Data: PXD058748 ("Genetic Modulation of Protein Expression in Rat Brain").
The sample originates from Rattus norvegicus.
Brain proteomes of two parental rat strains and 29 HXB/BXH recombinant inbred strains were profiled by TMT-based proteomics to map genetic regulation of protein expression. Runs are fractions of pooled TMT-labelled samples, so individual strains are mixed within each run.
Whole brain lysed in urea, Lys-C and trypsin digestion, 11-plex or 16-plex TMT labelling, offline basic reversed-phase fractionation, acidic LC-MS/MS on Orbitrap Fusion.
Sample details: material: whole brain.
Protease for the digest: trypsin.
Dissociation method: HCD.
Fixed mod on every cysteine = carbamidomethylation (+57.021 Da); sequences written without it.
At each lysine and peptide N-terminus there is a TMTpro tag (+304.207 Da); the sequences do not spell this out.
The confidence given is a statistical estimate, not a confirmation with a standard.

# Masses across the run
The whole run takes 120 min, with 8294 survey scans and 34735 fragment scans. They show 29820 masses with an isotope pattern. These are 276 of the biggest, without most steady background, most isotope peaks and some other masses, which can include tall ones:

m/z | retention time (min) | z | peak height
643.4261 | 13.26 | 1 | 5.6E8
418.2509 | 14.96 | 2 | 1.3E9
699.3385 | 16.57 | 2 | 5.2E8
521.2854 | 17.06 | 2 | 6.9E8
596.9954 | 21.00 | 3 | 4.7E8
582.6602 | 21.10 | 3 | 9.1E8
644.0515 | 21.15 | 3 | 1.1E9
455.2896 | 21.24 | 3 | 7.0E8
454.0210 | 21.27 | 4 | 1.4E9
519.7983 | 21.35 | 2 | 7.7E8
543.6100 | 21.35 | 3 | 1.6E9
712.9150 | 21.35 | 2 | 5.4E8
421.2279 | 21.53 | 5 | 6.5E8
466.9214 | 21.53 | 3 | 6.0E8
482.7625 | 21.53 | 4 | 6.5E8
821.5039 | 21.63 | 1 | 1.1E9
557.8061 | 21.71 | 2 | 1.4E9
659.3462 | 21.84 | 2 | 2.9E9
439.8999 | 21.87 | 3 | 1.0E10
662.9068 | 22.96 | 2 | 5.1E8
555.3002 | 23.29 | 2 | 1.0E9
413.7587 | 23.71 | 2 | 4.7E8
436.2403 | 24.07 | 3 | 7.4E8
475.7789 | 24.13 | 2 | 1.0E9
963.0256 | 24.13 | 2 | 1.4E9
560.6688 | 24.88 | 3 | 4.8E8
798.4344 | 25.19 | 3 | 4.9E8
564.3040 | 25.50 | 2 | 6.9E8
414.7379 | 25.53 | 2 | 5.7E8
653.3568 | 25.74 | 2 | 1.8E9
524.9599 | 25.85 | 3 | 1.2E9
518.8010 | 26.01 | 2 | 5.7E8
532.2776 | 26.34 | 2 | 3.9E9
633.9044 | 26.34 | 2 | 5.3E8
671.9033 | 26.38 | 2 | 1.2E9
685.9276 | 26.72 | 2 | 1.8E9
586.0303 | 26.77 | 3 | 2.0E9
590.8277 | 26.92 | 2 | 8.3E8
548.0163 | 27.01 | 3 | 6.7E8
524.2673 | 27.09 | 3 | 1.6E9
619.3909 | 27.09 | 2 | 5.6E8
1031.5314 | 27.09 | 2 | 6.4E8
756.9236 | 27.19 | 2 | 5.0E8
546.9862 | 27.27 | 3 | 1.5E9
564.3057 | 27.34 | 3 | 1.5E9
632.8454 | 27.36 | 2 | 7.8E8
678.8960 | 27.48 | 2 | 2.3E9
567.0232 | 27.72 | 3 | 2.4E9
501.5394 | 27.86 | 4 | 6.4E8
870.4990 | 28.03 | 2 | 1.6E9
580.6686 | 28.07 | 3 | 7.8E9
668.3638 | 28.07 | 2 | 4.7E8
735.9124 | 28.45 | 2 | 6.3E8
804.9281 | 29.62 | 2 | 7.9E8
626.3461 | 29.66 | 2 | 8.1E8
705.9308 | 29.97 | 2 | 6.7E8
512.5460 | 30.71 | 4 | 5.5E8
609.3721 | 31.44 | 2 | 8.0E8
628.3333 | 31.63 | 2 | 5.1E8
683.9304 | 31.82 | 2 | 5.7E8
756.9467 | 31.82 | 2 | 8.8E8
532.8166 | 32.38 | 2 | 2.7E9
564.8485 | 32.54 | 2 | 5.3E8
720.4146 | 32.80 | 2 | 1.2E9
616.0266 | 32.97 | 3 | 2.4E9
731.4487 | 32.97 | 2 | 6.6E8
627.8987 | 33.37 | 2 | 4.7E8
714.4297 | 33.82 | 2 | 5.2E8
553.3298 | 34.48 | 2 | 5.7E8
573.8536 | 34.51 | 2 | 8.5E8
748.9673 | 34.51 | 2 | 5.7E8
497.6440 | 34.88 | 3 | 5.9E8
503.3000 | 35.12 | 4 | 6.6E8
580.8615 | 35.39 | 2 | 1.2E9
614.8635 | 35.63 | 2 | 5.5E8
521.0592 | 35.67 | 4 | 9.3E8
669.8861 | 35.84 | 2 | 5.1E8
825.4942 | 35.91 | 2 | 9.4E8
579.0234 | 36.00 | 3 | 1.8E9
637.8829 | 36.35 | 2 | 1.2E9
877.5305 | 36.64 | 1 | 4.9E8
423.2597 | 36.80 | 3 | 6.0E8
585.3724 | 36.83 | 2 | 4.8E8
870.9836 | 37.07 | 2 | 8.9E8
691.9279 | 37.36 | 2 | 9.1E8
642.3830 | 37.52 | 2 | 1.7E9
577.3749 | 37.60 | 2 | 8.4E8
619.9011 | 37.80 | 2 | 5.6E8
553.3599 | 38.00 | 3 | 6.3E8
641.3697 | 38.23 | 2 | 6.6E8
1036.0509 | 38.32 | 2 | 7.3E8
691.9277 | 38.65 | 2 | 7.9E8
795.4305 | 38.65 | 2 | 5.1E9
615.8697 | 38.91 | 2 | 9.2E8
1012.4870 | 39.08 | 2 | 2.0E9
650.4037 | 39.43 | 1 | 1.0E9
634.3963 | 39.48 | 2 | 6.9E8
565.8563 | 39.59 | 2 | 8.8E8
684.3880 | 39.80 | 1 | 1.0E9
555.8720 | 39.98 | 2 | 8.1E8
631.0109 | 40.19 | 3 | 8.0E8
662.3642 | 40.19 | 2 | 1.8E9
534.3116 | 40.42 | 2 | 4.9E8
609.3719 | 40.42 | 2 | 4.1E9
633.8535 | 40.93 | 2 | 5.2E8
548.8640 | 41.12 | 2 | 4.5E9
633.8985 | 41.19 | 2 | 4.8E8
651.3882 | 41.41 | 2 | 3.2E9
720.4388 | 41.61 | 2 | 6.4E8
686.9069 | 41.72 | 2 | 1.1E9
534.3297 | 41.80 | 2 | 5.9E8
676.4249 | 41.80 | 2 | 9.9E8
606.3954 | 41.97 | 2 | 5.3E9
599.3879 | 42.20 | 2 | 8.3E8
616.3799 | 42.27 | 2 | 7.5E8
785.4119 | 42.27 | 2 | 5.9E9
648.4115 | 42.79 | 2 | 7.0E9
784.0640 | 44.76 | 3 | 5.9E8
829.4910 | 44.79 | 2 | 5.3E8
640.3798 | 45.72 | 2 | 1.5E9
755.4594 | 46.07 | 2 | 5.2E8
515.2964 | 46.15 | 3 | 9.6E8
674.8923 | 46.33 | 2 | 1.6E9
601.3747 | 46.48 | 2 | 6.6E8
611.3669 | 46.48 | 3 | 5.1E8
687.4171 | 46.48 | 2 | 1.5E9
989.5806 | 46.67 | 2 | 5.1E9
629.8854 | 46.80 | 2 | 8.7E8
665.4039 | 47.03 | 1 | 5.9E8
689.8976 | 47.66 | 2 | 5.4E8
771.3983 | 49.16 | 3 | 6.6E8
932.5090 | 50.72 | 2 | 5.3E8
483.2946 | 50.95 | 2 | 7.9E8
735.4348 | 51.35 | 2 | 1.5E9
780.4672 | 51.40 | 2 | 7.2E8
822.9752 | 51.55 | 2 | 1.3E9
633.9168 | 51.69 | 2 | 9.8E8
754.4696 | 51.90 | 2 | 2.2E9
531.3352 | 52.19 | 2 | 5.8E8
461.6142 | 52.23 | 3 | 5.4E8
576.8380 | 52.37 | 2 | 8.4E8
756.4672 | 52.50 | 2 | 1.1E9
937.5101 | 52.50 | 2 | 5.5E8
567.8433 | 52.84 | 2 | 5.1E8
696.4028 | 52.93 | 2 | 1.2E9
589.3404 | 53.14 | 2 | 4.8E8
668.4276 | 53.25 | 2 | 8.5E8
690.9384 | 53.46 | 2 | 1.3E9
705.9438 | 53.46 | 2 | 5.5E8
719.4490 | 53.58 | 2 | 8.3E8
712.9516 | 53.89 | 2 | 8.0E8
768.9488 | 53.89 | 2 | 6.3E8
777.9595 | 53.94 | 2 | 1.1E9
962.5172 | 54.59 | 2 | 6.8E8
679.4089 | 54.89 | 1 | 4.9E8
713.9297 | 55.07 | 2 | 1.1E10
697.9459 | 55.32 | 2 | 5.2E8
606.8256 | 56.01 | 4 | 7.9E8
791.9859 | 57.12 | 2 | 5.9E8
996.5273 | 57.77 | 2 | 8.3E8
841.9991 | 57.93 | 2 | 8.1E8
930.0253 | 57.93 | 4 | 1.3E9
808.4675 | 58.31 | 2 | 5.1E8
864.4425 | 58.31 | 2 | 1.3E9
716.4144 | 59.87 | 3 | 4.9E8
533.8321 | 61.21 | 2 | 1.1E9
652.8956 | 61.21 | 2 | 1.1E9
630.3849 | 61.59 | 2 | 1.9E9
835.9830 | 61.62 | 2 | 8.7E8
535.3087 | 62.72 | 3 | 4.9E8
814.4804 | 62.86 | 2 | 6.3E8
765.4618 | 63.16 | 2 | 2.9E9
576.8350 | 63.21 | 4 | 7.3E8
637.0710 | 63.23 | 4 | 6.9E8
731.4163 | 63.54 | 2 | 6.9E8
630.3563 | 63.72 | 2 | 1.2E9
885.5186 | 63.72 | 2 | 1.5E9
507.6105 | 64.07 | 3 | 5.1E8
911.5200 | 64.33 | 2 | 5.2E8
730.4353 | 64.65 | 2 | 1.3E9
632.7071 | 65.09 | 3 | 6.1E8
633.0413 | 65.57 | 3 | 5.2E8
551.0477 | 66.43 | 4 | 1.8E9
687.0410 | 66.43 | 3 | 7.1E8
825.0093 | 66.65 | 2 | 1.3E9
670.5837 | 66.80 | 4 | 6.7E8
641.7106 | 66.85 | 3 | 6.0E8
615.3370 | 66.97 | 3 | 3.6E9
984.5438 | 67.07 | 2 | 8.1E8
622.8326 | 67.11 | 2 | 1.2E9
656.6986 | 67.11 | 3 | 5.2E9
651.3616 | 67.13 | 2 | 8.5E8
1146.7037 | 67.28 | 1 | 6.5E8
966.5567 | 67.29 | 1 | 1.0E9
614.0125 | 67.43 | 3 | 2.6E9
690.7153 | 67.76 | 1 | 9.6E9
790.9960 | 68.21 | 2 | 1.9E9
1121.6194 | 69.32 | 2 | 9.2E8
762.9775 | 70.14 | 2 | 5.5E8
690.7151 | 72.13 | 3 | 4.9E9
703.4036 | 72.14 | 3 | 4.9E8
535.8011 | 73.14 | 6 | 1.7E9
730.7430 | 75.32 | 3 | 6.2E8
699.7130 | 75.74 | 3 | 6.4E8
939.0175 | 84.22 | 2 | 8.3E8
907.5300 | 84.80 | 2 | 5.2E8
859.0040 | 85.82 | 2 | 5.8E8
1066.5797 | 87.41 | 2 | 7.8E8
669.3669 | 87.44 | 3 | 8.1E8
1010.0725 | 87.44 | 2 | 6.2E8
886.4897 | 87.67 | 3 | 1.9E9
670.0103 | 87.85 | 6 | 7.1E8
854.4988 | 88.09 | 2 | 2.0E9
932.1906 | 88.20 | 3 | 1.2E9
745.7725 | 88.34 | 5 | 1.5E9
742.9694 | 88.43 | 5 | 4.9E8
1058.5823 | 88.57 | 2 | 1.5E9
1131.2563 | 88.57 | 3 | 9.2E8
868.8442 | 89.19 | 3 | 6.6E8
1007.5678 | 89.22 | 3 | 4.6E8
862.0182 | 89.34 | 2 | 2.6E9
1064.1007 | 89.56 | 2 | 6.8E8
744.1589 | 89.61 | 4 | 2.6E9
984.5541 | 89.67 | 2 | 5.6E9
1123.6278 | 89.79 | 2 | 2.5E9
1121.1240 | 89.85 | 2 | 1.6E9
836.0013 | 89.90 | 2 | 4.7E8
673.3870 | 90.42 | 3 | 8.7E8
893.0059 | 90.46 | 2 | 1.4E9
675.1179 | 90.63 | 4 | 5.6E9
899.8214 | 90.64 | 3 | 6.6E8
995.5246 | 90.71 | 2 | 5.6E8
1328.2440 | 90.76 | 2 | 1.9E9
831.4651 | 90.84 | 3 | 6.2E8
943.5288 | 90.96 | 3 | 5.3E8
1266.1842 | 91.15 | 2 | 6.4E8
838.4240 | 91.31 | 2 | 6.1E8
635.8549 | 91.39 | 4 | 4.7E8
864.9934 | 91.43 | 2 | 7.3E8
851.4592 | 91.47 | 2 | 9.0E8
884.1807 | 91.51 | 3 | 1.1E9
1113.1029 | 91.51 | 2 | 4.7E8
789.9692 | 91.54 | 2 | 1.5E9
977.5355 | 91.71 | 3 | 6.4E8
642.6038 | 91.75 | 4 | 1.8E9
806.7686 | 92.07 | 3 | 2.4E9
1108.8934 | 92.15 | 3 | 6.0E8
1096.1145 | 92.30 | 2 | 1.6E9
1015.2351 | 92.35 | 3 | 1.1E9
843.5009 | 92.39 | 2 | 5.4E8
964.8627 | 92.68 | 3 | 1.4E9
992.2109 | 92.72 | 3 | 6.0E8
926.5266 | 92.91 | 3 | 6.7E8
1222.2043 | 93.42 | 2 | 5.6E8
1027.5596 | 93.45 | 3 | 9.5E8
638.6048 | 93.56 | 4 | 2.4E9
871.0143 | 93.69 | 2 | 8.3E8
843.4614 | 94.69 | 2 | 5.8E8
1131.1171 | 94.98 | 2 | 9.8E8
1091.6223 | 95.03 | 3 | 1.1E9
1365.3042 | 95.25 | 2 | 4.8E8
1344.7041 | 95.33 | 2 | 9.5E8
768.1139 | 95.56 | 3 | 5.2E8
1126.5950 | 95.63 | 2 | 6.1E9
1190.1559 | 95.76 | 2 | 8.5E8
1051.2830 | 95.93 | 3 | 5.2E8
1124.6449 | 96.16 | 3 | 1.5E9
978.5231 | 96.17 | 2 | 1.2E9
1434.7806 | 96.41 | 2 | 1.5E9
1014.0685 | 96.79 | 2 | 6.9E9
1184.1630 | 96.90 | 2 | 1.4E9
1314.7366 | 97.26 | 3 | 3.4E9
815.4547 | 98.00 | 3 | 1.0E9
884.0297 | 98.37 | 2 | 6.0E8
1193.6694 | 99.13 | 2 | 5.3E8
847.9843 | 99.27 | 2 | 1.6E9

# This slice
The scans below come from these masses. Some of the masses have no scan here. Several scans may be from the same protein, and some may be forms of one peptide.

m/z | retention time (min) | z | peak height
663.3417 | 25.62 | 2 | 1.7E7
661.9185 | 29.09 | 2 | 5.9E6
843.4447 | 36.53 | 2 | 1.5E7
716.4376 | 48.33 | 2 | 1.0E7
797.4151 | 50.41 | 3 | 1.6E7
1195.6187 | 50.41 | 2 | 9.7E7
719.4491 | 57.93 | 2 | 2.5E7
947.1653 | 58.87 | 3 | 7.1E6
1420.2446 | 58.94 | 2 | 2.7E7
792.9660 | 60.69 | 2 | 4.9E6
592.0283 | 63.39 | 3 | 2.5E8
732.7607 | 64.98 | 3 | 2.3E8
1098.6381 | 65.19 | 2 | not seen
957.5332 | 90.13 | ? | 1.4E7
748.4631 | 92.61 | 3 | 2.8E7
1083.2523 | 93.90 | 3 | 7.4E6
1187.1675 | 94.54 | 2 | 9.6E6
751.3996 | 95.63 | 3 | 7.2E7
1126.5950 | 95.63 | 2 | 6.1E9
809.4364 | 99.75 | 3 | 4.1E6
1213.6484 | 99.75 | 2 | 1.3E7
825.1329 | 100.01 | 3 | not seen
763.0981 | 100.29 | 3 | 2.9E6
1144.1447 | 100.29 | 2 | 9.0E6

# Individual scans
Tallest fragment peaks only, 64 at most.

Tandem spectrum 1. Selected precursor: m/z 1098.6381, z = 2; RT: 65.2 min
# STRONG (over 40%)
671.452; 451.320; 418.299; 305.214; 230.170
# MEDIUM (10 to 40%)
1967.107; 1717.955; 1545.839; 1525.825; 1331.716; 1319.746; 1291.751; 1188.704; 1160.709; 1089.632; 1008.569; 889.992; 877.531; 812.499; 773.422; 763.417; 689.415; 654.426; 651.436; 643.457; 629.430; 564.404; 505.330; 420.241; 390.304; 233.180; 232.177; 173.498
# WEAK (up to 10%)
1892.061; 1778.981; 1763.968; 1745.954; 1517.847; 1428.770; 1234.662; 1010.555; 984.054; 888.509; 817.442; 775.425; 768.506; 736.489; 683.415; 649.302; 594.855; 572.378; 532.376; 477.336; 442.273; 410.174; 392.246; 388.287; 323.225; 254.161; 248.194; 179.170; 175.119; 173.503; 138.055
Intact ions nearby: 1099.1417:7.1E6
Peaks accounted for: 418.30 [b1], 451.32 [y1], 671.45 [b3], 305.21 [cleaved tag], 877.53 [y5], 1188.70 [b8], 651.44 [y3], 1545.84 [b11], 390.30 [a1], 564.40 [y2], 1525.83 [y11], 654.43 [b3-NH3], 1331.72 [y9], 1319.75 [b9], 1008.57 [y6], 643.46 [a3], 1089.63 [parent-H2O++], 1160.71 [a8], 1717.96 [a13], 763.42 [y11++], 1291.75 [a9], 773.42 [b11++], 889.99 [y13++], 1517.85 [a11], 254.16 [PR internal], 1428.77 [y10], 1234.66 [y8], 594.86 [b8++], 1778.98 [y13], 649.30 [PPPPEM internal], 1745.95 [b13], 768.51 [b4]
Candidate sequences:
1) LPRPPPPEMPESLK, 0.99
Protein: Solute carrier family 25 member 3 (Slc25a3, P16036)

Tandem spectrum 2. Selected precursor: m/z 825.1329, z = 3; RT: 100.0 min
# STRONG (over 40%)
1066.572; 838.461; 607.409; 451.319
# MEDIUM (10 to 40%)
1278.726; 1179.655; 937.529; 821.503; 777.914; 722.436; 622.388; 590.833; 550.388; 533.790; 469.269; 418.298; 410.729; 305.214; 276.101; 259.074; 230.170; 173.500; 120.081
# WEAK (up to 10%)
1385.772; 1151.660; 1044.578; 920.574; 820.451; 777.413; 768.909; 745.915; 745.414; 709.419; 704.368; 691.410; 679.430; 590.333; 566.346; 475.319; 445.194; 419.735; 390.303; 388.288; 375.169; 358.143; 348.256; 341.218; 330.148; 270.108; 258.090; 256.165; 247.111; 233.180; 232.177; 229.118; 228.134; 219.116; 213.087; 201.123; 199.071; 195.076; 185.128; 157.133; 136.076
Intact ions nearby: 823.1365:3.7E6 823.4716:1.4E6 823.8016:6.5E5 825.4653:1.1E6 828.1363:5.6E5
Peaks accounted for: 451.32 [y1], 1066.57 [b7], 838.46 [b5], 607.41 [y3], 821.50 [y5], 722.44 [y4], 1179.66 [b8], 937.53 [b6], 418.30 [b1], 305.21 [cleaved tag], 622.39 [b3], 1278.73 [b9], 550.39 [y2], 276.10 [QM(+15.99) internal], 120.08 [imm(F)], 229.12 [EV internal], 375.17 [VQM(+15.99) internal], 228.13 [VQ internal], 920.57 [y6], 219.12 [M(+15.99)V-CO internal], 475.32 [b2], 709.42 [b4], 341.22 [LVQ internal], 1151.66 [a8], 691.41 [b4-H2O], 247.11 [M(+15.99)V internal], 820.45 [b5-H2O], 390.30 [a1], 201.12 [EV-CO internal], 445.19 [SEVE internal]
Candidate sequences:
1) LGFSEVELVQM(+15.99)VVDGVK, 0.99
Protein: Creatine kinase B-type (Ckb, P07335)

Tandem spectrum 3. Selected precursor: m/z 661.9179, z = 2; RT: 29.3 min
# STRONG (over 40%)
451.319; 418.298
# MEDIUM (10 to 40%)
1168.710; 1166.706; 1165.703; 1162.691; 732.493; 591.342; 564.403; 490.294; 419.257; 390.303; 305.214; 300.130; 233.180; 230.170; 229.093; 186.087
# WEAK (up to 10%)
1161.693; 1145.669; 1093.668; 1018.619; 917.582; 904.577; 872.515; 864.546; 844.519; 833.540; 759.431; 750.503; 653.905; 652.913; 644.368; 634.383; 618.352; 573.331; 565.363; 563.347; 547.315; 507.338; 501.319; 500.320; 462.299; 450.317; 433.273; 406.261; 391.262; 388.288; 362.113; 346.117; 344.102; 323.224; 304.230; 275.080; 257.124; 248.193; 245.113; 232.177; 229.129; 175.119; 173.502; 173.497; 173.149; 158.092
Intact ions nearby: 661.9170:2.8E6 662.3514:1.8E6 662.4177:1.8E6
Peaks accounted for: 451.32 [y1], 305.21 [cleaved tag], 564.40 [y2], 591.34 [b3], 419.26 [b1], 490.29 [b2], 732.49 [y4], 644.37 [b4-H2O], 872.52 [b6], 462.30 [a2], 833.54 [y5], 563.35 [a3], 904.58 [y6], 652.91 [parent-H2O++], 759.43 [b5], 844.52 [a6], 391.26 [a1], 573.33 [b3-H2O]
Candidate sequences:
1) NATAPLK, 0.95
Protein: Survival motor neuron protein (Smn1, O35876)

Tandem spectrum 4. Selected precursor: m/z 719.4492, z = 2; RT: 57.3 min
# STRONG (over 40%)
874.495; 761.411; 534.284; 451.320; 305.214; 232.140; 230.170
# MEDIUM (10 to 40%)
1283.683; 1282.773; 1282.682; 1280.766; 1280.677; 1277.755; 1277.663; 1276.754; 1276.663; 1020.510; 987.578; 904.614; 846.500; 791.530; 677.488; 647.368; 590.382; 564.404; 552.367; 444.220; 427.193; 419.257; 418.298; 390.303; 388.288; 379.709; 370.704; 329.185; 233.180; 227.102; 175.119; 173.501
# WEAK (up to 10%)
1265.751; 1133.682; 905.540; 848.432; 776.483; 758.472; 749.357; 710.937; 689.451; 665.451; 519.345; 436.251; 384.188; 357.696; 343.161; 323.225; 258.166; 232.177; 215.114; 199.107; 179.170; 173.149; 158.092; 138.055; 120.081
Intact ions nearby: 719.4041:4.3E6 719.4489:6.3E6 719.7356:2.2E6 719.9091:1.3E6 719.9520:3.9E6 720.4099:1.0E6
Peaks accounted for: 451.32 [y1], 534.28 [b2], 761.41 [b4], 874.50 [b5], 305.21 [cleaved tag], 564.40 [y2], 987.58 [b6], 647.37 [b3], 791.53 [y4], 419.26 [b1], 677.49 [y3], 904.61 [y5], 846.50 [a5], 710.94 [parent-NH3++], 343.16 [DIN internal]
Candidate sequences:
1) NDINLLK, 0.99
Protein: Golgi apparatus protein 1 (Glg1, Q62638)

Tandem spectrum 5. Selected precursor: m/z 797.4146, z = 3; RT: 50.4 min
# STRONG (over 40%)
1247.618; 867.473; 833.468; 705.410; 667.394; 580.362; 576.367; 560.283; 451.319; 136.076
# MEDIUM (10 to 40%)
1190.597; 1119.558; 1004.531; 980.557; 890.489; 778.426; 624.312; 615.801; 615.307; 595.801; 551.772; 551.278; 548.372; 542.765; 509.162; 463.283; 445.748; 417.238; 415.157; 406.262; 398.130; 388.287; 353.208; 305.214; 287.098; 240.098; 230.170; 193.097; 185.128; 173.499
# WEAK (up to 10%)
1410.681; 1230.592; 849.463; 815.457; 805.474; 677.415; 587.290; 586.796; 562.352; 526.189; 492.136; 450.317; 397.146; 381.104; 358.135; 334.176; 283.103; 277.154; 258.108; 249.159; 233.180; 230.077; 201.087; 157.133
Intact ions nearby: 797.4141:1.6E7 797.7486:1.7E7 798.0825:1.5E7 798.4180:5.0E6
Peaks accounted for: 576.37 [b3], 705.41 [b4], 451.32 [y1], 667.39 [y3], 136.08 [imm(Y)], 867.47 [y5], 833.47 [b5], 580.36 [y2], 1247.62 [b10], 463.28 [b2], 406.26 [b1], 1119.56 [b8], 415.16 [QGND internal], 980.56 [y6], 305.21 [cleaved tag], 890.49 [b6], 548.37 [a3], 287.10 [GND internal], 778.43 [y4-H2O], 1190.60 [b9], 240.10 [EQ-H2O internal], 1004.53 [b7], 185.13 [LA internal], 249.16 [YL-CO internal], 1410.68 [b11], 201.09 [AE internal], 1230.59 [b10-NH3], 157.13 [LA-CO internal], 562.35 [y2-H2O], 815.46 [b5-H2O], 334.18 [GYL internal], 849.46 [y5-H2O], 358.14 [GNDA internal], 677.42 [a4], 230.08 [ND internal], 277.15 [YL internal], 258.11 [EQ internal], 805.47 [a5]
Candidate sequences:
1) TGLEQGNDAGYLAESEK, 0.99
Protein: Trifunctional enzyme subunit alpha, mitochondrial (Hadha, Q64428)

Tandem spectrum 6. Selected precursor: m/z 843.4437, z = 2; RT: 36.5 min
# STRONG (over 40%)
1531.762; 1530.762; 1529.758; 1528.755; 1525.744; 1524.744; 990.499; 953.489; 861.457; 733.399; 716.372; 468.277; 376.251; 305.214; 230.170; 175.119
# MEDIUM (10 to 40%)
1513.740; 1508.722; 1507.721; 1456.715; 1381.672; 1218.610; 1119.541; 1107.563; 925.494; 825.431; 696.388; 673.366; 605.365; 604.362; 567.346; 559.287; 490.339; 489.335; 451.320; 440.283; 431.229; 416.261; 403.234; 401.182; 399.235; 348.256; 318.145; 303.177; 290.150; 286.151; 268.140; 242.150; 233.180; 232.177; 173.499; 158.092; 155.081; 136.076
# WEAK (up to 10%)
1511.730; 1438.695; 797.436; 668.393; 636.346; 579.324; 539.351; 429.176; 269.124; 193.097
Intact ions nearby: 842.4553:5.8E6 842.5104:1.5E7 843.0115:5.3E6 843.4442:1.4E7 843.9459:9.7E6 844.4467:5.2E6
Peaks accounted for: 175.12 [y1], 468.28 [b1], 733.40 [y6], 953.49 [b5], 861.46 [y7], 990.50 [y8], 305.21 [cleaved tag], 716.37 [y6-NH3], 696.39 [b3], 567.35 [b2], 440.28 [a1], 825.43 [b4], 318.15 [PGY internal], 1218.61 [y10], 136.08 [imm(Y)], 1119.54 [y9], 286.15 [y2-NH3], 155.08 [PG internal], 431.23 [y7++], 559.29 [PGYLQ internal], 303.18 [y2], 925.49 [a5], 158.09 [y1-NH3], 416.26 [y3], 1107.56 [b7], 242.15 [LQ internal], 399.24 [y3-NH3], 636.35 [y5], 539.35 [a2], 579.32 [y4], 797.44 [a4], 668.39 [a3]
Candidate sequences:
1) YVEEQPGYLQR, 0.99
Protein: MICOS complex subunit (Apool, A6IV95)

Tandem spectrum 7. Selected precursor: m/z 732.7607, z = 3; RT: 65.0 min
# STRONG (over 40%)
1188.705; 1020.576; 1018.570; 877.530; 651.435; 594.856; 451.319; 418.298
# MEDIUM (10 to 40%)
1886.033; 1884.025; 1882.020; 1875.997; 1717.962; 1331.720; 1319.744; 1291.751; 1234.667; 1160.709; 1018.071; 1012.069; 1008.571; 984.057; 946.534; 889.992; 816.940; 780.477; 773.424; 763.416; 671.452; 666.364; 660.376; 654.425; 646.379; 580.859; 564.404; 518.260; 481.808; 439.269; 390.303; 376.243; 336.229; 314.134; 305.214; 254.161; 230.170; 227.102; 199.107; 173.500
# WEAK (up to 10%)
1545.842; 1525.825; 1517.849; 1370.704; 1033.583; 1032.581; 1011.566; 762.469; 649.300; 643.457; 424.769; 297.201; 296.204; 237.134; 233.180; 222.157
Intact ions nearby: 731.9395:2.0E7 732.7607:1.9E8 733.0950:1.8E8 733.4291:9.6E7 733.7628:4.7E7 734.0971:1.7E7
Same neutral mass as scan 1, at another charge and at about the same time. Recurring here: that scan's y3, y5, y6, y8, y9, y11, y11++ and y13++.
Peaks accounted for: 418.30 [b1], 451.32 [y1], 594.86 [b8++], 1188.71 [b8], 877.53 [y5], 651.44 [y3], 654.43 [b3-NH3], 376.24 [b4-NH3++], 660.38 [b9++], 1319.74 [b9], 305.21 [cleaved tag], 671.45 [b3], 390.30 [a1], 1291.75 [a9], 773.42 [b11++], 816.94 [b12++], 889.99 [y13++], 227.10 [PE internal], 254.16 [PR internal], 564.40 [y2], 666.36 [y9++], 481.81 [b6++], 314.13 [PES internal], 439.27 [y5++], 1160.71 [a8], 199.11 [PE-CO internal], 1234.67 [y8], 763.42 [y11++], 1331.72 [y9], 336.23 [b3++], 1008.57 [y6], 518.26 [PPPPE internal], 780.48 [y4], 424.77 [b5-NH3++], 1517.85 [a11], 1545.84 [b11], 1525.83 [y11], 649.30 [PPPPEM internal], 762.47 [y4-H2O], 643.46 [a3]
Candidate sequences:
1) LPRPPPPEMPESLK, 0.99
Protein: Solute carrier family 25 member 3 (Slc25a3, P16036)

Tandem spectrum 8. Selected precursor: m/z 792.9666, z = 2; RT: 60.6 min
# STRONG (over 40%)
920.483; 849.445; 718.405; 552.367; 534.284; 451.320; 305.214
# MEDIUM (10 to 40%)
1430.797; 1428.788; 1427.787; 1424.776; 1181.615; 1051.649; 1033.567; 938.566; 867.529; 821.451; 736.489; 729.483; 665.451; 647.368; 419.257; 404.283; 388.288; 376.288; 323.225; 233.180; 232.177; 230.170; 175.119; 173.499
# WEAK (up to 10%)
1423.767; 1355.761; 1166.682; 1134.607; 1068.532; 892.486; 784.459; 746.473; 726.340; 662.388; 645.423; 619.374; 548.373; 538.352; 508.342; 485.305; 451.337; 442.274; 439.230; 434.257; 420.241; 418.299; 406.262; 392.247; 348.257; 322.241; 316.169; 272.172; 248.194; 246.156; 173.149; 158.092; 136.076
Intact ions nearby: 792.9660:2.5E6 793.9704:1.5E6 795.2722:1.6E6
Peaks accounted for: 534.28 [b2], 451.32 [y1], 718.41 [b4], 920.48 [b6], 552.37 [y2], 849.45 [b5], 305.21 [cleaved tag], 647.37 [b3], 665.45 [y3], 736.49 [y4], 867.53 [y5], 938.57 [y6], 1033.57 [b7], 419.26 [b1], 1051.65 [y7], 821.45 [a5], 784.46 [parent-NH3++], 619.37 [a3], 892.49 [a6], 1134.61 [b8], 1166.68 [y8], 316.17 [IAM internal]
Candidate sequences:
1) NDIAMAITK, 0.99
Protein: Nuclear transcription factor Y subunit gamma (Nfyc, Q62725)

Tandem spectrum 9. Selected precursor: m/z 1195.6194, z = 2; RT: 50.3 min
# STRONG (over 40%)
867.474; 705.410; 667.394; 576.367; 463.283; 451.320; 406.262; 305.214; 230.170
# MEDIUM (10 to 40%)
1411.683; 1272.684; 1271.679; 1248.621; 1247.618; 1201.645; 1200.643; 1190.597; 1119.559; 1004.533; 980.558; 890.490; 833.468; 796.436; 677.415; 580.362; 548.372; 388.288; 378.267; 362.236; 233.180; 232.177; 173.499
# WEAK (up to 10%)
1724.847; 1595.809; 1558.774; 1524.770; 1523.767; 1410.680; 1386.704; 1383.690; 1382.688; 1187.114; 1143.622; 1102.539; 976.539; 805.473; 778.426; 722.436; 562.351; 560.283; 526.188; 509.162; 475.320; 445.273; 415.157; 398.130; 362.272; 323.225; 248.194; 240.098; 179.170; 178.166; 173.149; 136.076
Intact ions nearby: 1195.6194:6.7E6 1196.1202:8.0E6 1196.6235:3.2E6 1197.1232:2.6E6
The same neutral mass as scan 5, at another charge and at about the same time. Recurring here: scan 5's b9, b10, b11, y1, y2, y3, y5 and y6.
Peaks accounted for: 451.32 [y1], 667.39 [y3], 406.26 [b1], 305.21 [cleaved tag], 705.41 [b4], 576.37 [b3], 867.47 [y5], 463.28 [b2], 1119.56 [b8], 796.44 [y4], 548.37 [a3], 833.47 [b5], 580.36 [y2], 980.56 [y6], 1272.68 [y9 13C], 1271.68 [y9], 1201.65 [y8 13C], 1411.68 [b11 13C], 677.42 [a4], 378.27 [a1], 1248.62 [b10 13C], 1200.64 [y8], 1190.60 [b9], 1004.53 [b7], 1247.62 [b10], 890.49 [b6], 1410.68 [b11], 778.43 [y4-H2O], 1524.77 [b12 13C], 805.47 [a5], 1187.11 [parent-NH3++], 1143.62 [y7], 1383.69 [a11 13C], 136.08 [imm(Y)], 445.27 [b2-H2O], 1523.77 [b12], 1102.54 [b8-NH3], 415.16 [QGND internal], 1382.69 [a11], 562.35 [y2-H2O], 976.54 [a7], 1386.70 [y10]
Candidate sequences:
1) TGLEQGNDAGYLAESEK, 0.99
Protein: Trifunctional enzyme subunit alpha, mitochondrial (Hadha, Q64428)

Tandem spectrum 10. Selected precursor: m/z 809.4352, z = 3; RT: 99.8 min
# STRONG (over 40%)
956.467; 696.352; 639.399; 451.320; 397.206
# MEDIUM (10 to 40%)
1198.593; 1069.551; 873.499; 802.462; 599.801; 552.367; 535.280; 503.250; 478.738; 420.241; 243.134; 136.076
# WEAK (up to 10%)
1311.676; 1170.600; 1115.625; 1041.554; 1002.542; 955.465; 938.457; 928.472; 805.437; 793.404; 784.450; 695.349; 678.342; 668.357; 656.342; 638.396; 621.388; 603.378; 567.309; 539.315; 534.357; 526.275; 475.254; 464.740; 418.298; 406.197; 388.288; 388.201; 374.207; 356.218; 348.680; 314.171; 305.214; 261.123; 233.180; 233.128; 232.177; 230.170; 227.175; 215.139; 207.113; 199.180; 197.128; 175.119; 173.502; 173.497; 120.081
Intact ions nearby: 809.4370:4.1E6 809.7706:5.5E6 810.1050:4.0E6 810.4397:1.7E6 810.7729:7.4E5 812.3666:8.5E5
Peaks accounted for: 696.35 [b3], 956.47 [b5], 639.40 [y3], 451.32 [y1], 1198.59 [b7], 243.13 [LE internal], 552.37 [y2], 802.46 [y4], 503.25 [EPYL internal], 1069.55 [b6], 873.50 [y5], 420.24 [b1], 136.08 [imm(Y)], 233.13 [PY-CO internal], 261.12 [PY internal], 567.31 [b2], 215.14 [LE-CO internal], 305.21 [cleaved tag], 1002.54 [y6], 356.22 [LEI internal], 374.21 [PYL internal], 793.40 [b4], 928.47 [a5], 199.18 [IL-CO internal], 1311.68 [b8], 938.46 [b5-H2O], 227.18 [IL internal], 668.36 [a3], 314.17 [LEA internal], 1115.63 [y7], 621.39 [y3-H2O], 534.36 [y2-H2O], 120.08 [imm(F)], 784.45 [y4-H2O], 678.34 [b3-H2O], 539.32 [a2], 1041.55 [a6], 406.20 [YLE internal], 1170.60 [a7]
Candidate sequences:
1) DFEPYLEILEAYSTK, 0.99
Protein: Sphingosine-1-phosphate lyase 1 (Sgpl1, Q8CHN6)

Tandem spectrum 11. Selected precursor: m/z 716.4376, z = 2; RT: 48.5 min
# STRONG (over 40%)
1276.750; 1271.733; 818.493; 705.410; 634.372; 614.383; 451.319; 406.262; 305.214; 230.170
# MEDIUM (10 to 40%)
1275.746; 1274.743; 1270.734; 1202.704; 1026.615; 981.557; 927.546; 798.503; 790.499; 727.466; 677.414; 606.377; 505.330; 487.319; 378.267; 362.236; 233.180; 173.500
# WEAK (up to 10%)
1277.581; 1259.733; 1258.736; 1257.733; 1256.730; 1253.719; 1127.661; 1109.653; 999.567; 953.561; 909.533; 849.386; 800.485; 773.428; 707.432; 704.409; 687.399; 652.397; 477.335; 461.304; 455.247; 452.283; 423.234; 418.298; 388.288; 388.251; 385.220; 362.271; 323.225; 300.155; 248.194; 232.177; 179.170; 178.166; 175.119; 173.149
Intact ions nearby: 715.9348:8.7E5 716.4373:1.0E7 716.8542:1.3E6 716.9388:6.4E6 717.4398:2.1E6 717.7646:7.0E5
Peaks accounted for: 705.41 [b4], 451.32 [y1], 818.49 [b5], 634.37 [b3], 406.26 [b1], 614.38 [y2], 305.21 [cleaved tag], 505.33 [b2], 798.50 [y4], 727.47 [y3], 981.56 [b6], 927.55 [y5], 790.50 [a5], 378.27 [a1], 1026.62 [y6], 606.38 [a3], 487.32 [b2-H2O], 677.41 [a4], 477.34 [a2], 953.56 [a6], 300.16 [VEA internal], 800.49 [b5-H2O], 707.43 [parent-H2O++], 909.53 [y5-H2O], 687.40 [b4-H2O]
Candidate sequences:
1) TVEALYK, 0.99
Protein: Solute carrier family 25 member 3 (Slc25a3, P16036)

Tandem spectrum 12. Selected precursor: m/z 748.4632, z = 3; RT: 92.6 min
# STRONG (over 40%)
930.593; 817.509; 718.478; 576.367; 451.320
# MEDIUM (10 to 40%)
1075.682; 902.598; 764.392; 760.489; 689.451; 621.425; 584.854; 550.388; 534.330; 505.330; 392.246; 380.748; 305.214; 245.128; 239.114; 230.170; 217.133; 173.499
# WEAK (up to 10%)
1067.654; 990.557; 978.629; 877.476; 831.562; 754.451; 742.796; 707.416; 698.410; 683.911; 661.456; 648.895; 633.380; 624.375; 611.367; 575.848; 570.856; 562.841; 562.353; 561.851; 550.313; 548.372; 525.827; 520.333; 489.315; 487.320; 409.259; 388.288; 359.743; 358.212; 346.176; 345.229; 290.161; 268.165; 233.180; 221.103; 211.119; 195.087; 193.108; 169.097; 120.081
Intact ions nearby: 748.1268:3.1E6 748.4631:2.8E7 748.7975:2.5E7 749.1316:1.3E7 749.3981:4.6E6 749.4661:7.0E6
Peaks accounted for: 718.48 [y4], 817.51 [b6], 451.32 [y1], 930.59 [b7], 576.37 [b3], 689.45 [b4], 550.39 [y2], 760.49 [b5], 245.13 [PF internal], 534.33 [b8++], 239.11 [HT internal], 584.85 [b9++], 217.13 [PF-CO internal], 392.25 [b1], 1075.68 [y7], 902.60 [a7], 505.33 [b2], 621.43 [y3], 305.21 [cleaved tag], 831.56 [y5], 575.85 [b9-H2O++], 358.21 [PFL internal], 346.18 [TPF internal], 359.74 [y4++], 120.08 [imm(F)], 169.10 [PA internal], 624.38 [b10-H2O++], 661.46 [a4], 548.37 [a3], 633.38 [b10++], 211.12 [HT-CO internal], 1067.65 [b8], 268.17 [PAV internal], 978.63 [y6], 754.45 [b12-H2O++], 221.10 [HT-H2O internal], 487.32 [b2-H2O]
Candidate sequences:
1) SLALAGIHTPFLPAVK, 0.99
Protein: BAI1-associated protein 3 (Baiap3, A0ABK0LCH6)

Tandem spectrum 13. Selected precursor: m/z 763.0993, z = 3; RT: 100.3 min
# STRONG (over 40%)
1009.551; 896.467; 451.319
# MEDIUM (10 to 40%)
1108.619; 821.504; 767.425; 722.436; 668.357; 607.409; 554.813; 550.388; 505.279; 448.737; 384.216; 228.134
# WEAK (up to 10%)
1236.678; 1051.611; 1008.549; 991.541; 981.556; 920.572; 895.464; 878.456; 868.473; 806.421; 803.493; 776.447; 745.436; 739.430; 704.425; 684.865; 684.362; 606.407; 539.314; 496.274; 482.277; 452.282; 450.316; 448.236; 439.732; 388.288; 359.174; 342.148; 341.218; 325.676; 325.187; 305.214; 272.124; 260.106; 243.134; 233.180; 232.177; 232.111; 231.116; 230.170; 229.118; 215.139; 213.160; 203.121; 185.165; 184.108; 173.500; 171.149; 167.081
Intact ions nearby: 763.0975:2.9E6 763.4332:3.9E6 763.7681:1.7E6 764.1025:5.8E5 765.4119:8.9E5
Against scan 2, the neutral mass is about 186.10 Da lighter. Shared peaks include that scan's y1, y2, y3, y4, y5 and y6.
Peaks accounted for: 896.47 [b5], 451.32 [y1], 1009.55 [b6], 607.41 [y3], 668.36 [b3], 767.43 [b4], 722.44 [y4], 821.50 [y5], 1108.62 [b7], 228.13 [VQ internal], 550.39 [y2], 452.28 [b1], 260.11 [QM internal], 359.17 [VQM internal], 305.21 [cleaved tag], 229.12 [EV internal], 203.12 [MV-CO internal], 920.57 [y6], 539.31 [b2], 1236.68 [b8], 231.12 [MV internal], 341.22 [LVQ internal], 185.17 [LV-CO internal], 868.47 [a5], 232.11 [QM-CO internal], 213.16 [LV internal], 739.43 [a4], 243.13 [EL internal], 272.12 [VDG internal], 704.43 [y4-H2O], 803.49 [y5-H2O], 981.56 [a6], 1051.61 [y7], 878.46 [b5-H2O], 215.14 [EL-CO internal], 991.54 [b6-H2O]
Candidate sequences:
1) FSEVELVQMVVDGVK, 0.99
Protein: Creatine kinase B-type (Ckb, P07335)

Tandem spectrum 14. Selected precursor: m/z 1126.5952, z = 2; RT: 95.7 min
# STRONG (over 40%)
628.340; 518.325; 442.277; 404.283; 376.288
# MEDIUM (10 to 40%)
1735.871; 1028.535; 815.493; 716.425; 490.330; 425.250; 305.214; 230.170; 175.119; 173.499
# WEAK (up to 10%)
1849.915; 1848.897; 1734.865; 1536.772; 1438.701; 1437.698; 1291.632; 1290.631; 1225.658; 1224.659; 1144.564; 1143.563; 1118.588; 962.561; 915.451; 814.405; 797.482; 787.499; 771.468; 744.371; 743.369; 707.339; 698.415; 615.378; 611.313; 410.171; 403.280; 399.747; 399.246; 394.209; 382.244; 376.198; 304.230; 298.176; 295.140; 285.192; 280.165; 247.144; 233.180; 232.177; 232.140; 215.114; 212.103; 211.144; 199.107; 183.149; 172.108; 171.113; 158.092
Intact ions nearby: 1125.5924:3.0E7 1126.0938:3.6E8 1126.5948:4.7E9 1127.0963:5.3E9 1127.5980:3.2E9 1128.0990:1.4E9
Peaks accounted for: 628.34 [y6], 404.28 [b1], 442.28 [y4], 518.33 [b2], 376.29 [a1], 305.21 [cleaved tag], 1028.54 [y10], 425.25 [y4-NH3], 175.12 [y1], 815.49 [b5], 716.43 [b4], 1735.87 [y16 13C], 490.33 [a2], 183.15 [PL-CO internal], 915.45 [y9], 1438.70 [y13 13C], 1734.87 [y16], 1437.70 [y13], 962.56 [b6], 1291.63 [y12 13C], 1290.63 [y12], 797.48 [b5-H2O], 211.14 [PL internal], 743.37 [y7], 1144.56 [y11 13C], 787.50 [a5], 814.41 [y8], 232.14 [y2], 410.17 [FFD internal], 698.42 [b4-H2O], 1143.56 [y11], 615.38 [b3], 280.17 [PTV-H2O internal], 212.10 [NP internal], 215.11 [y2-NH3], 158.09 [y1-NH3], 298.18 [PTV internal], 1536.77 [y14], 1224.66 [b8], 707.34 [PTVFFD internal], 247.14 [VF internal], 1848.90 [y17], 199.11 [PT internal], 171.11 [LG internal], 611.31 [y6-NH3]
Candidate sequences:
1) VNPTVFFDITADGEPLGR, 0.99
Protein: Peptidyl-prolyl cis-trans isomerase A (Ppia, P10111)

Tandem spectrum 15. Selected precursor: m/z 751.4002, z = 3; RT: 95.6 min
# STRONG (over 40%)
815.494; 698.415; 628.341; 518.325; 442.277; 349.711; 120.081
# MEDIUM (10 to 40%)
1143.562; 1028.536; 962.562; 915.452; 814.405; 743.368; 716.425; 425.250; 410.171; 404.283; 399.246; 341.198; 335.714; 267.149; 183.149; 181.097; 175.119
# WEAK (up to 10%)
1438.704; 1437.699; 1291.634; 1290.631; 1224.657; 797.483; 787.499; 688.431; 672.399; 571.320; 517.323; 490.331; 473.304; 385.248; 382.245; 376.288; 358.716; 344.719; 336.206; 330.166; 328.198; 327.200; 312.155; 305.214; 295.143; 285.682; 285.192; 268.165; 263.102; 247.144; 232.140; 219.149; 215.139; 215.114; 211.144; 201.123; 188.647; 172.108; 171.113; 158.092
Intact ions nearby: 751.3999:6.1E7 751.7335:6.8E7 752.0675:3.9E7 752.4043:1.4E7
Same neutral mass as scan 14, at another charge and at about the same time. Recurring here: scan 14's y6, y7, y8, y9, y10, y11, y12 and y13.
Peaks accounted for: 518.33 [b2], 442.28 [y4], 120.08 [imm(F)], 628.34 [y6], 698.42 [b4-H2O], 815.49 [b5], 404.28 [b1], 915.45 [y9], 716.43 [b4], 814.41 [y8], 410.17 [FFD internal], 743.37 [y7], 425.25 [y4-NH3], 267.15 [FF-CO internal], 175.12 [y1], 1143.56 [y11], 962.56 [b6], 1028.54 [y10], 183.15 [PL-CO internal], 797.48 [b5-H2O], 376.29 [a1], 232.14 [y2], 201.12 [TV internal], 211.14 [PL internal], 295.14 [FF internal], 787.50 [a5], 171.11 [LG internal], 263.10 [FD internal], 305.21 [cleaved tag], 1224.66 [b8], 158.09 [y1-NH3], 219.15 [VF-CO internal], 688.43 [a4], 1291.63 [y12 13C], 490.33 [a2], 268.17 [PLG internal], 330.17 [DIT internal], 1290.63 [y12], 312.16 [DIT-H2O internal], 571.32 [y5], 215.11 [y2-NH3], 1438.70 [y13 13C], 328.20 [y3-NH3], 247.14 [VF internal], 215.14 [IT internal], 1437.70 [y13]
Candidate sequences:
1) VNPTVFFDITADGEPLGR, 0.99
Protein: Peptidyl-prolyl cis-trans isomerase A (Ppia, P10111)

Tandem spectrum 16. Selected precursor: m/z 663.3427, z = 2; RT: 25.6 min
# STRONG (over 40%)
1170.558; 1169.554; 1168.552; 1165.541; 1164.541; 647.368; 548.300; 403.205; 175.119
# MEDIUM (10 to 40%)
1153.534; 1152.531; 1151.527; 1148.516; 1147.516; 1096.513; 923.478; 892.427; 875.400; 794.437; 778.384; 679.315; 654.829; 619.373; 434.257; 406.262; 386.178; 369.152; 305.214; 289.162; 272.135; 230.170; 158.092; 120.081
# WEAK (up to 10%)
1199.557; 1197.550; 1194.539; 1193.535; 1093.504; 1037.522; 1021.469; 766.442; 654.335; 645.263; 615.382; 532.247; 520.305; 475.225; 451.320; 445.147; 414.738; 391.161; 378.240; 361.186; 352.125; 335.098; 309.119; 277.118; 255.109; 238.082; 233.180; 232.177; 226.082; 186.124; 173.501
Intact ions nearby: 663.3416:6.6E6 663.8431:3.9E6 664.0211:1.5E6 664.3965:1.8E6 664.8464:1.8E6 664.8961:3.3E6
Peaks accounted for: 175.12 [y1], 403.21 [y3], 647.37 [b3], 548.30 [b2], 892.43 [y7], 434.26 [b1], 386.18 [y3-NH3], 120.08 [imm(F)], 272.14 [y2-NH3], 794.44 [b4], 619.37 [a3], 923.48 [b5], 654.83 [parent-NH3++], 679.32 [y5], 289.16 [y2], 158.09 [y1-NH3], 875.40 [y7-NH3], 305.21 [cleaved tag], 406.26 [a1], 778.38 [y6], 532.25 [y4], 277.12 [FE internal], 1037.52 [b6], 766.44 [a4], 361.19 [NVF internal], 654.34 [parent-H2O++], 520.31 [a2], 391.16 [FEN internal]
Candidate sequences:
1) ENVFENNR, 0.99
Protein: MICAL-like protein 1 (Micall1, D3ZQL6)

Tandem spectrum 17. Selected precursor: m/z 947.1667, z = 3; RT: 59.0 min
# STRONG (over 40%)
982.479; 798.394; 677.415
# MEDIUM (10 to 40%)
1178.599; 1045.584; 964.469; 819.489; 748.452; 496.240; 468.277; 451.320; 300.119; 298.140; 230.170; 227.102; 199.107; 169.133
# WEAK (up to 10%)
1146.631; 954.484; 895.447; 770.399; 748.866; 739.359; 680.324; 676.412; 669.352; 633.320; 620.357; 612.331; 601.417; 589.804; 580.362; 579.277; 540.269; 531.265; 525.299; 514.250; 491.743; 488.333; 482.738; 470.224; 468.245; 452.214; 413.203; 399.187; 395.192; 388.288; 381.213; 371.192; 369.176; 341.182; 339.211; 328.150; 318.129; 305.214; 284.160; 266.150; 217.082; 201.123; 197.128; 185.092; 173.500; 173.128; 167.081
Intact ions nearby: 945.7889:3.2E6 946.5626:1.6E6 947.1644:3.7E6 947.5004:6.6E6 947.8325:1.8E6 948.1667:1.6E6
Peaks accounted for: 677.42 [y3], 798.39 [b5], 982.48 [b7], 451.32 [y1], 1045.58 [y7], 298.14 [PEA internal], 748.45 [y4], 300.12 [SET-H2O internal], 1178.60 [b9], 227.10 [EP internal], 964.47 [b7-H2O], 169.13 [PV-CO internal], 819.49 [y5], 199.11 [TP internal], 468.28 [b1], 369.18 [PEAA internal], 305.21 [cleaved tag], 197.13 [PV internal], 381.21 [PSPV internal], 201.12 [TV internal], 284.16 [SPV internal], 612.33 [b3], 266.15 [SPV-H2O internal], 770.40 [a5], 399.19 [TPEA internal], 339.21 [y3++], 669.35 [b4], 318.13 [SET internal], 1146.63 [y8], 580.36 [y2], 954.48 [a7], 413.20 [PVSE internal], 525.30 [b2], 185.09 [PS internal], 167.08 [PS-H2O internal], 895.45 [b6], 217.08 [SE internal], 514.25 [PVSET internal], 173.13 [TV-CO internal], 328.15 [TPE internal], 371.19 [SPVS internal], 468.25 [PSPVS internal]
Candidate sequences:
1) YGSGEPSPVSETVVTPEAAPEK, 0.99
Protein: Neural cell adhesion molecule L1 (rCG_43874, A6KRU7)

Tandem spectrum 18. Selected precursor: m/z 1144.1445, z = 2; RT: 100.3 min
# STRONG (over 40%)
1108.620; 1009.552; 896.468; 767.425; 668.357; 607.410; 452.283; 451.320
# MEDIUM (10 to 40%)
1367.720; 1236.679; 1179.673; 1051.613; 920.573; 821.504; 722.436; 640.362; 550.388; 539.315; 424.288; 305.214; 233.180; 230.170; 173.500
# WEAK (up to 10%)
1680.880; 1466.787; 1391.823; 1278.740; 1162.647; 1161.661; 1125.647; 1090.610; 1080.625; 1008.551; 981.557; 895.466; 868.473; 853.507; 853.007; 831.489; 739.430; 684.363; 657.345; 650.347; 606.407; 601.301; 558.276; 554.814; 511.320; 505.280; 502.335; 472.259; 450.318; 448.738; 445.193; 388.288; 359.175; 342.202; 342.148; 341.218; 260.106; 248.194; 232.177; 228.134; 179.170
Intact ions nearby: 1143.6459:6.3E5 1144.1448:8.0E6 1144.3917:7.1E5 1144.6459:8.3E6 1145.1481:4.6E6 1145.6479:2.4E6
Same neutral mass as scan 13, at another charge and at about the same time. Shared peaks include scan 13's b8, y1, y2, y3, y4, y5, y6 and y7.
Peaks accounted for: 607.41 [y3], 896.47 [b5], 451.32 [y1], 1009.55 [b6], 668.36 [b3], 1108.62 [b7], 452.28 [b1], 767.43 [b4], 722.44 [y4], 305.21 [cleaved tag], 821.50 [y5], 1236.68 [b8], 424.29 [a1], 539.32 [b2], 920.57 [y6], 1051.61 [y7], 550.39 [y2], 1367.72 [b9], 1179.67 [y8], 640.36 [a3], 739.43 [a4], 981.56 [a6], 1278.74 [y9], 1466.79 [b10], 868.47 [a5], 359.18 [VQM internal], 650.35 [b3-H2O], 1162.65 [y8-NH3], 1080.63 [a7], 1680.88 [b12], 445.19 [SEVE internal], 228.13 [VQ internal], 1391.82 [y10], 1090.61 [b7-H2O], 342.20 [VEL internal], 341.22 [LVQ internal], 260.11 [QM internal], 511.32 [a2], 1161.66 [y8-H2O], 472.26 [LVQM internal]
Candidate sequences:
1) FSEVELVQMVVDGVK, 0.99
Protein: Creatine kinase B-type (Ckb, P07335)

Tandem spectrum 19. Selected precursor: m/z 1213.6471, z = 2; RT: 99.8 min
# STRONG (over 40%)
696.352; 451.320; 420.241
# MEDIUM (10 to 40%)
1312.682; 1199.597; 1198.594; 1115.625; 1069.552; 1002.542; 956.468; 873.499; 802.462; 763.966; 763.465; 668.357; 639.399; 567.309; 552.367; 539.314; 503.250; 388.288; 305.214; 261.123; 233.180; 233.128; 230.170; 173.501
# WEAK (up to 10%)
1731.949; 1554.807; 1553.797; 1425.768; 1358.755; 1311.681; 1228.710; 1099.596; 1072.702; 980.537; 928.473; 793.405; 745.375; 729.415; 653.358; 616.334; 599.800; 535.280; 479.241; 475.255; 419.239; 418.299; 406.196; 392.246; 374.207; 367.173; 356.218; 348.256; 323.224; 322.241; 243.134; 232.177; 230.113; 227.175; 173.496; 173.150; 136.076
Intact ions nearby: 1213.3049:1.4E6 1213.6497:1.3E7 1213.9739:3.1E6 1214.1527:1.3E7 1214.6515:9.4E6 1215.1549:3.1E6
Same neutral mass as scan 10, in a different charge state and at about the same time. Shared peaks include that scan's b8, y1, y2, y3, y4, y5, y6 and y7.
Peaks accounted for: 696.35 [b3], 420.24 [b1], 451.32 [y1], 639.40 [y3], 305.21 [cleaved tag], 567.31 [b2], 802.46 [y4], 1199.60 [b7 13C], 552.37 [y2], 668.36 [a3], 503.25 [EPYL internal], 956.47 [b5], 1198.59 [b7], 873.50 [y5], 539.31 [a2], 1002.54 [y6], 1069.55 [b6], 1115.63 [y7], 233.13 [PY-CO internal], 261.12 [PY internal], 243.13 [LE internal], 616.33 [PYLEI internal], 1228.71 [y8], 928.47 [a5], 374.21 [PYL internal], 1311.68 [b8], 136.08 [imm(Y)], 793.41 [b4], 1554.81 [b10 13C], 392.25 [a1], 356.22 [LEI internal], 1553.80 [b10], 729.42 [PYLEIL internal], 406.20 [YLE internal], 227.18 [IL internal]
Candidate sequences:
1) DFEPYLEILEAYSTK, 0.99
Protein: Sphingosine-1-phosphate lyase 1 (Sgpl1, Q8CHN6)

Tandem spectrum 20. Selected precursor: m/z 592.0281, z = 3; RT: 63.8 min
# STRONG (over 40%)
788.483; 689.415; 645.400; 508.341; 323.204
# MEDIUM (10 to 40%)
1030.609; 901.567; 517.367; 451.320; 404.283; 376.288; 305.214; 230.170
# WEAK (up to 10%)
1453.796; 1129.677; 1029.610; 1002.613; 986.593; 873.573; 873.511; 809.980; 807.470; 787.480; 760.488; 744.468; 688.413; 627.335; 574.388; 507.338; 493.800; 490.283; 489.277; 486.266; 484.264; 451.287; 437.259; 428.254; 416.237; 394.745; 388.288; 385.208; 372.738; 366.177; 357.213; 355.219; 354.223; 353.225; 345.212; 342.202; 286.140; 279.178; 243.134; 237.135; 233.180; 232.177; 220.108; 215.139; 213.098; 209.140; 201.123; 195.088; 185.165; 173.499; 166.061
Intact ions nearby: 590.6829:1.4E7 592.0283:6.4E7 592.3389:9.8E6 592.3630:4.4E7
Peaks accounted for: 689.42 [b4], 508.34 [y2], 788.48 [b5], 323.20 [y3++], 645.40 [y3], 404.28 [b1], 1030.61 [b7], 901.57 [b6], 451.32 [y1], 517.37 [b2], 305.21 [cleaved tag], 376.29 [a1], 744.47 [y4], 237.14 [VH internal], 1129.68 [b8], 286.14 [LGD internal], 873.51 [y5], 372.74 [y4++], 243.13 [IE internal], 760.49 [a5], 195.09 [HG internal], 574.39 [b3], 428.25 [y5-H2O++], 209.14 [VH-CO internal], 385.21 [LGDV internal], 493.80 [y6++], 366.18 [EVH internal], 1002.61 [a7], 986.59 [y6], 342.20 [VIE internal], 215.14 [IE-CO internal], 873.57 [a6], 437.26 [y5++]
Candidate sequences:
1) VLGDVIEVHGK, 0.99
Protein: Alpha-crystallin B chain (Cryab, P23928)

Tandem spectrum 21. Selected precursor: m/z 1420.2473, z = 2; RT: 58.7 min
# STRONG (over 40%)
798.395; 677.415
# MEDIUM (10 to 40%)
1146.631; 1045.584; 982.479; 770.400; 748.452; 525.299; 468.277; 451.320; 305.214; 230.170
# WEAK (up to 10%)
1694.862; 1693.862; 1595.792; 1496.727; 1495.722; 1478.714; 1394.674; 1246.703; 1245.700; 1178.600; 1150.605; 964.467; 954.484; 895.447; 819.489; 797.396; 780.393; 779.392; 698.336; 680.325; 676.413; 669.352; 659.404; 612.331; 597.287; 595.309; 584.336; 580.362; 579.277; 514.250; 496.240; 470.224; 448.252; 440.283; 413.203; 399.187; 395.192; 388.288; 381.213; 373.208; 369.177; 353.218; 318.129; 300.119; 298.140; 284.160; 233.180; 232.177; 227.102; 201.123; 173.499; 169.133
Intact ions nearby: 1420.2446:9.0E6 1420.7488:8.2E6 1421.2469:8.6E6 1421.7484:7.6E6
Same neutral mass as scan 17, in a different charge state and at about the same time. Shared peaks include that scan's b9, y1, y2, y3, y4, y5, y7 and y8.
Peaks accounted for: 677.42 [y3], 798.40 [b5], 451.32 [y1], 1045.58 [y7], 468.28 [b1], 748.45 [y4], 982.48 [b7], 305.21 [cleaved tag], 770.40 [a5], 525.30 [b2], 1146.63 [y8], 612.33 [b3], 819.49 [y5], 669.35 [b4], 440.28 [a1], 1178.60 [b9], 381.21 [PSPV internal], 954.48 [a7], 227.10 [EP internal], 1246.70 [y9 13C], 580.36 [y2], 895.45 [b6], 584.34 [a3], 964.47 [b7-H2O], 298.14 [PEA internal], 1245.70 [y9], 369.18 [PEAA internal], 413.20 [PVSE internal], 1496.73 [b12 13C], 284.16 [SPV internal], 1150.61 [a9], 597.29 [PSPVSE internal], 201.12 [TV internal], 1394.67 [b11], 300.12 [SET-H2O internal], 399.19 [TPEA internal], 514.25 [PVSET internal], 1495.72 [b12], 659.40 [y3-H2O], 1694.86 [b14 13C], 1693.86 [b14], 318.13 [SET internal]
Candidate sequences:
1) YGSGEPSPVSETVVTPEAAPEK, 0.99
Protein: Neural cell adhesion molecule L1 (rCG_43874, A6KRU7)

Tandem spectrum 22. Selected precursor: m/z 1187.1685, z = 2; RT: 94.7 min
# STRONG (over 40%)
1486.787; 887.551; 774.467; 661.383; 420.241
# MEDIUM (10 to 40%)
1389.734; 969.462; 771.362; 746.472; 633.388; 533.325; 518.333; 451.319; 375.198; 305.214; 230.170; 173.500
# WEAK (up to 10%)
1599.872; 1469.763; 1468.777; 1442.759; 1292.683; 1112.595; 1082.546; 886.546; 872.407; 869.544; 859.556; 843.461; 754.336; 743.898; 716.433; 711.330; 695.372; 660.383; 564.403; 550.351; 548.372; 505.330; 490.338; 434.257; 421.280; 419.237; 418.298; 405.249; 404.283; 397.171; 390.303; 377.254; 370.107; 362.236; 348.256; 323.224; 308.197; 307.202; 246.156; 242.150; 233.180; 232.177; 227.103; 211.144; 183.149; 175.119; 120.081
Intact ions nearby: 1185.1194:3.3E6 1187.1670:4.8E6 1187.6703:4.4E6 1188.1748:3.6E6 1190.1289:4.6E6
Peaks accounted for: 661.38 [b3], 774.47 [b4], 1486.79 [y14], 887.55 [b5], 420.24 [b1], 969.46 [y9], 533.33 [b2], 746.47 [a4], 375.20 [y3], 305.21 [cleaved tag], 1389.73 [y13], 771.36 [y7], 518.33 [PPPLI internal], 633.39 [a3], 859.56 [a5], 175.12 [y1], 1292.68 [y12], 246.16 [y2], 505.33 [a2], 405.25 [LPPP internal], 754.34 [y7-NH3], 695.37 [y13++], 1599.87 [y15], 1082.55 [y10], 211.14 [LP internal], 1469.76 [y14-NH3], 1468.78 [y14-H2O], 743.90 [y14++], 397.17 [PPSD internal], 421.28 [ILPP internal], 308.20 [LPP internal], 183.15 [LP-CO internal], 872.41 [y8], 869.54 [b5-H2O], 242.15 [LQ internal]
Candidate sequences:
1) DLQILPPPLIPTPPSDEAR, 0.99
Protein: Sorting nexin-15 (Snx15, Q4V896)

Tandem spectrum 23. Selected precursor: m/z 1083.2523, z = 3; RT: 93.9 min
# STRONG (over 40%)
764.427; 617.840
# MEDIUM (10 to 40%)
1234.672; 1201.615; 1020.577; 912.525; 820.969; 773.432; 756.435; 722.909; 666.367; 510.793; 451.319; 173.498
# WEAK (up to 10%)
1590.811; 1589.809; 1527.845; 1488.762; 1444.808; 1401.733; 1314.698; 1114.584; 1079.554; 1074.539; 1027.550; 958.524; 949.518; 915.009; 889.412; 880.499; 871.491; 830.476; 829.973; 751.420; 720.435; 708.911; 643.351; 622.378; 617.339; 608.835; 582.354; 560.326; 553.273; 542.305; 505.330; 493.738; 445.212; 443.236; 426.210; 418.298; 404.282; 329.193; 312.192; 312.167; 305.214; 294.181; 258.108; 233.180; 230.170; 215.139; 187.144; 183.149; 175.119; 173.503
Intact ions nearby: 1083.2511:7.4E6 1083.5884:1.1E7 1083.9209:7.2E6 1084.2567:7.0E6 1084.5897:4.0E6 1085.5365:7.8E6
Peaks accounted for: 617.84 [b8++], 764.43 [b11-H2O++], 912.53 [y9], 510.79 [b6++], 1234.67 [b8], 1201.62 [y12], 722.91 [b10++], 666.37 [b9++], 773.43 [b11++], 820.97 [b12-H2O++], 756.44 [y7], 1020.58 [b6], 643.35 [y6], 1114.58 [y11], 871.49 [b13-H2O++], 1314.70 [y13], 1027.55 [y10], 1590.81 [y16 13C], 830.48 [b12++ 13C], 305.21 [cleaved tag], 1488.76 [y15], 1589.81 [y16], 720.44 [b3-NH3], 443.24 [y4], 1401.73 [y14], 829.97 [b12++], 294.18 [PLT-H2O internal], 329.19 [y3], 426.21 [y4-NH3], 608.84 [b8-H2O++], 175.12 [y1], 312.19 [PLT internal], 187.14 [LT-CO internal], 880.50 [b13++], 958.52 [b15-H2O++], 215.14 [LT internal], 1527.85 [b11-H2O], 312.17 [y3-NH3], 1444.81 [b10], 542.31 [y5], 560.33 [b7++], 915.01 [b14-H2O++]
Candidate sequences:
1) YRIPADVDPLTITSSLSSDGVLTVNGPR, 0.99
Protein: Alpha-crystallin B chain (Cryab, P23928)

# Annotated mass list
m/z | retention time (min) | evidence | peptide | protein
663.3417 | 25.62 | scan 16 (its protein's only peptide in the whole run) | ENVFENNR | Micall1 (rests on one peptide)
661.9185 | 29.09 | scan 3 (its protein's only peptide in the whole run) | NATAPLK | Smn1 (rests on one peptide)
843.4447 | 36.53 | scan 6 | YVEEQPGYLQR | Apool
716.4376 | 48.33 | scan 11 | TVEALYK | Slc25a3
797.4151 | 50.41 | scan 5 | TGLEQGNDAGYLAESEK | Hadha
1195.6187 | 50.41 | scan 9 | TGLEQGNDAGYLAESEK | Hadha
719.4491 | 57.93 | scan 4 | NDINLLK | Glg1
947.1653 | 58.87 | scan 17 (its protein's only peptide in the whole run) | YGSGEPSPVSETVVTPEAAPEK | Neural cell adhesion molecule L1 (A6KRU7) (rests on one peptide)
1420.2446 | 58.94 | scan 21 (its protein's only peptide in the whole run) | YGSGEPSPVSETVVTPEAAPEK | Neural cell adhesion molecule L1 (A6KRU7) (rests on one peptide)
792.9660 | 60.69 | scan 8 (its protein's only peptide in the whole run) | NDIAMAITK | Nfyc (rests on one peptide)
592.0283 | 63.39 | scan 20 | VLGDVIEVHGK | Cryab
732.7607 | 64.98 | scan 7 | LPRPPPPEMPESLK | Slc25a3
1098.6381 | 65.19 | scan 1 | LPRPPPPEMPESLK | Slc25a3
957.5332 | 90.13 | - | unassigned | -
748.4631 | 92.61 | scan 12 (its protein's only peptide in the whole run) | SLALAGIHTPFLPAVK | Baiap3 (rests on one peptide)
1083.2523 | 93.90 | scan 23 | YRIPADVDPLTITSSLSSDGVLTVNGPR | Cryab
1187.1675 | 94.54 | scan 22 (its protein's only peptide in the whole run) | DLQILPPPLIPTPPSDEAR | Snx15 (rests on one peptide)
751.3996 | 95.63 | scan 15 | VNPTVFFDITADGEPLGR | Ppia
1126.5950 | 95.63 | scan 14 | VNPTVFFDITADGEPLGR | Ppia
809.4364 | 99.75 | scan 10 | DFEPYLEILEAYSTK | Sgpl1
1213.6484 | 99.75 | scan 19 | DFEPYLEILEAYSTK | Sgpl1
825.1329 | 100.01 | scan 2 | LGFSEVELVQM(+15.99)VVDGVK | Ckb
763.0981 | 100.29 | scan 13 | FSEVELVQMVVDGVK | Ckb
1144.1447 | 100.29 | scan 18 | FSEVELVQMVVDGVK | Ckb

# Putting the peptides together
- Scans 1, 7 and 11: 2 peptides of Solute carrier family 25 member 3 (Slc25a3, P16036). These scans cover residues 235-241 and 336-349 of its 356 residues.
- Scans 2, 13 and 18: 2 peptides of Creatine kinase B-type (Ckb, P07335). These scans cover residues 342-358 of its 381 residues.
- Scans 20 and 23: 2 peptides of Alpha-crystallin B chain (Cryab, P23928). These scans cover residues 93-103 and 122-149 of its 175 residues.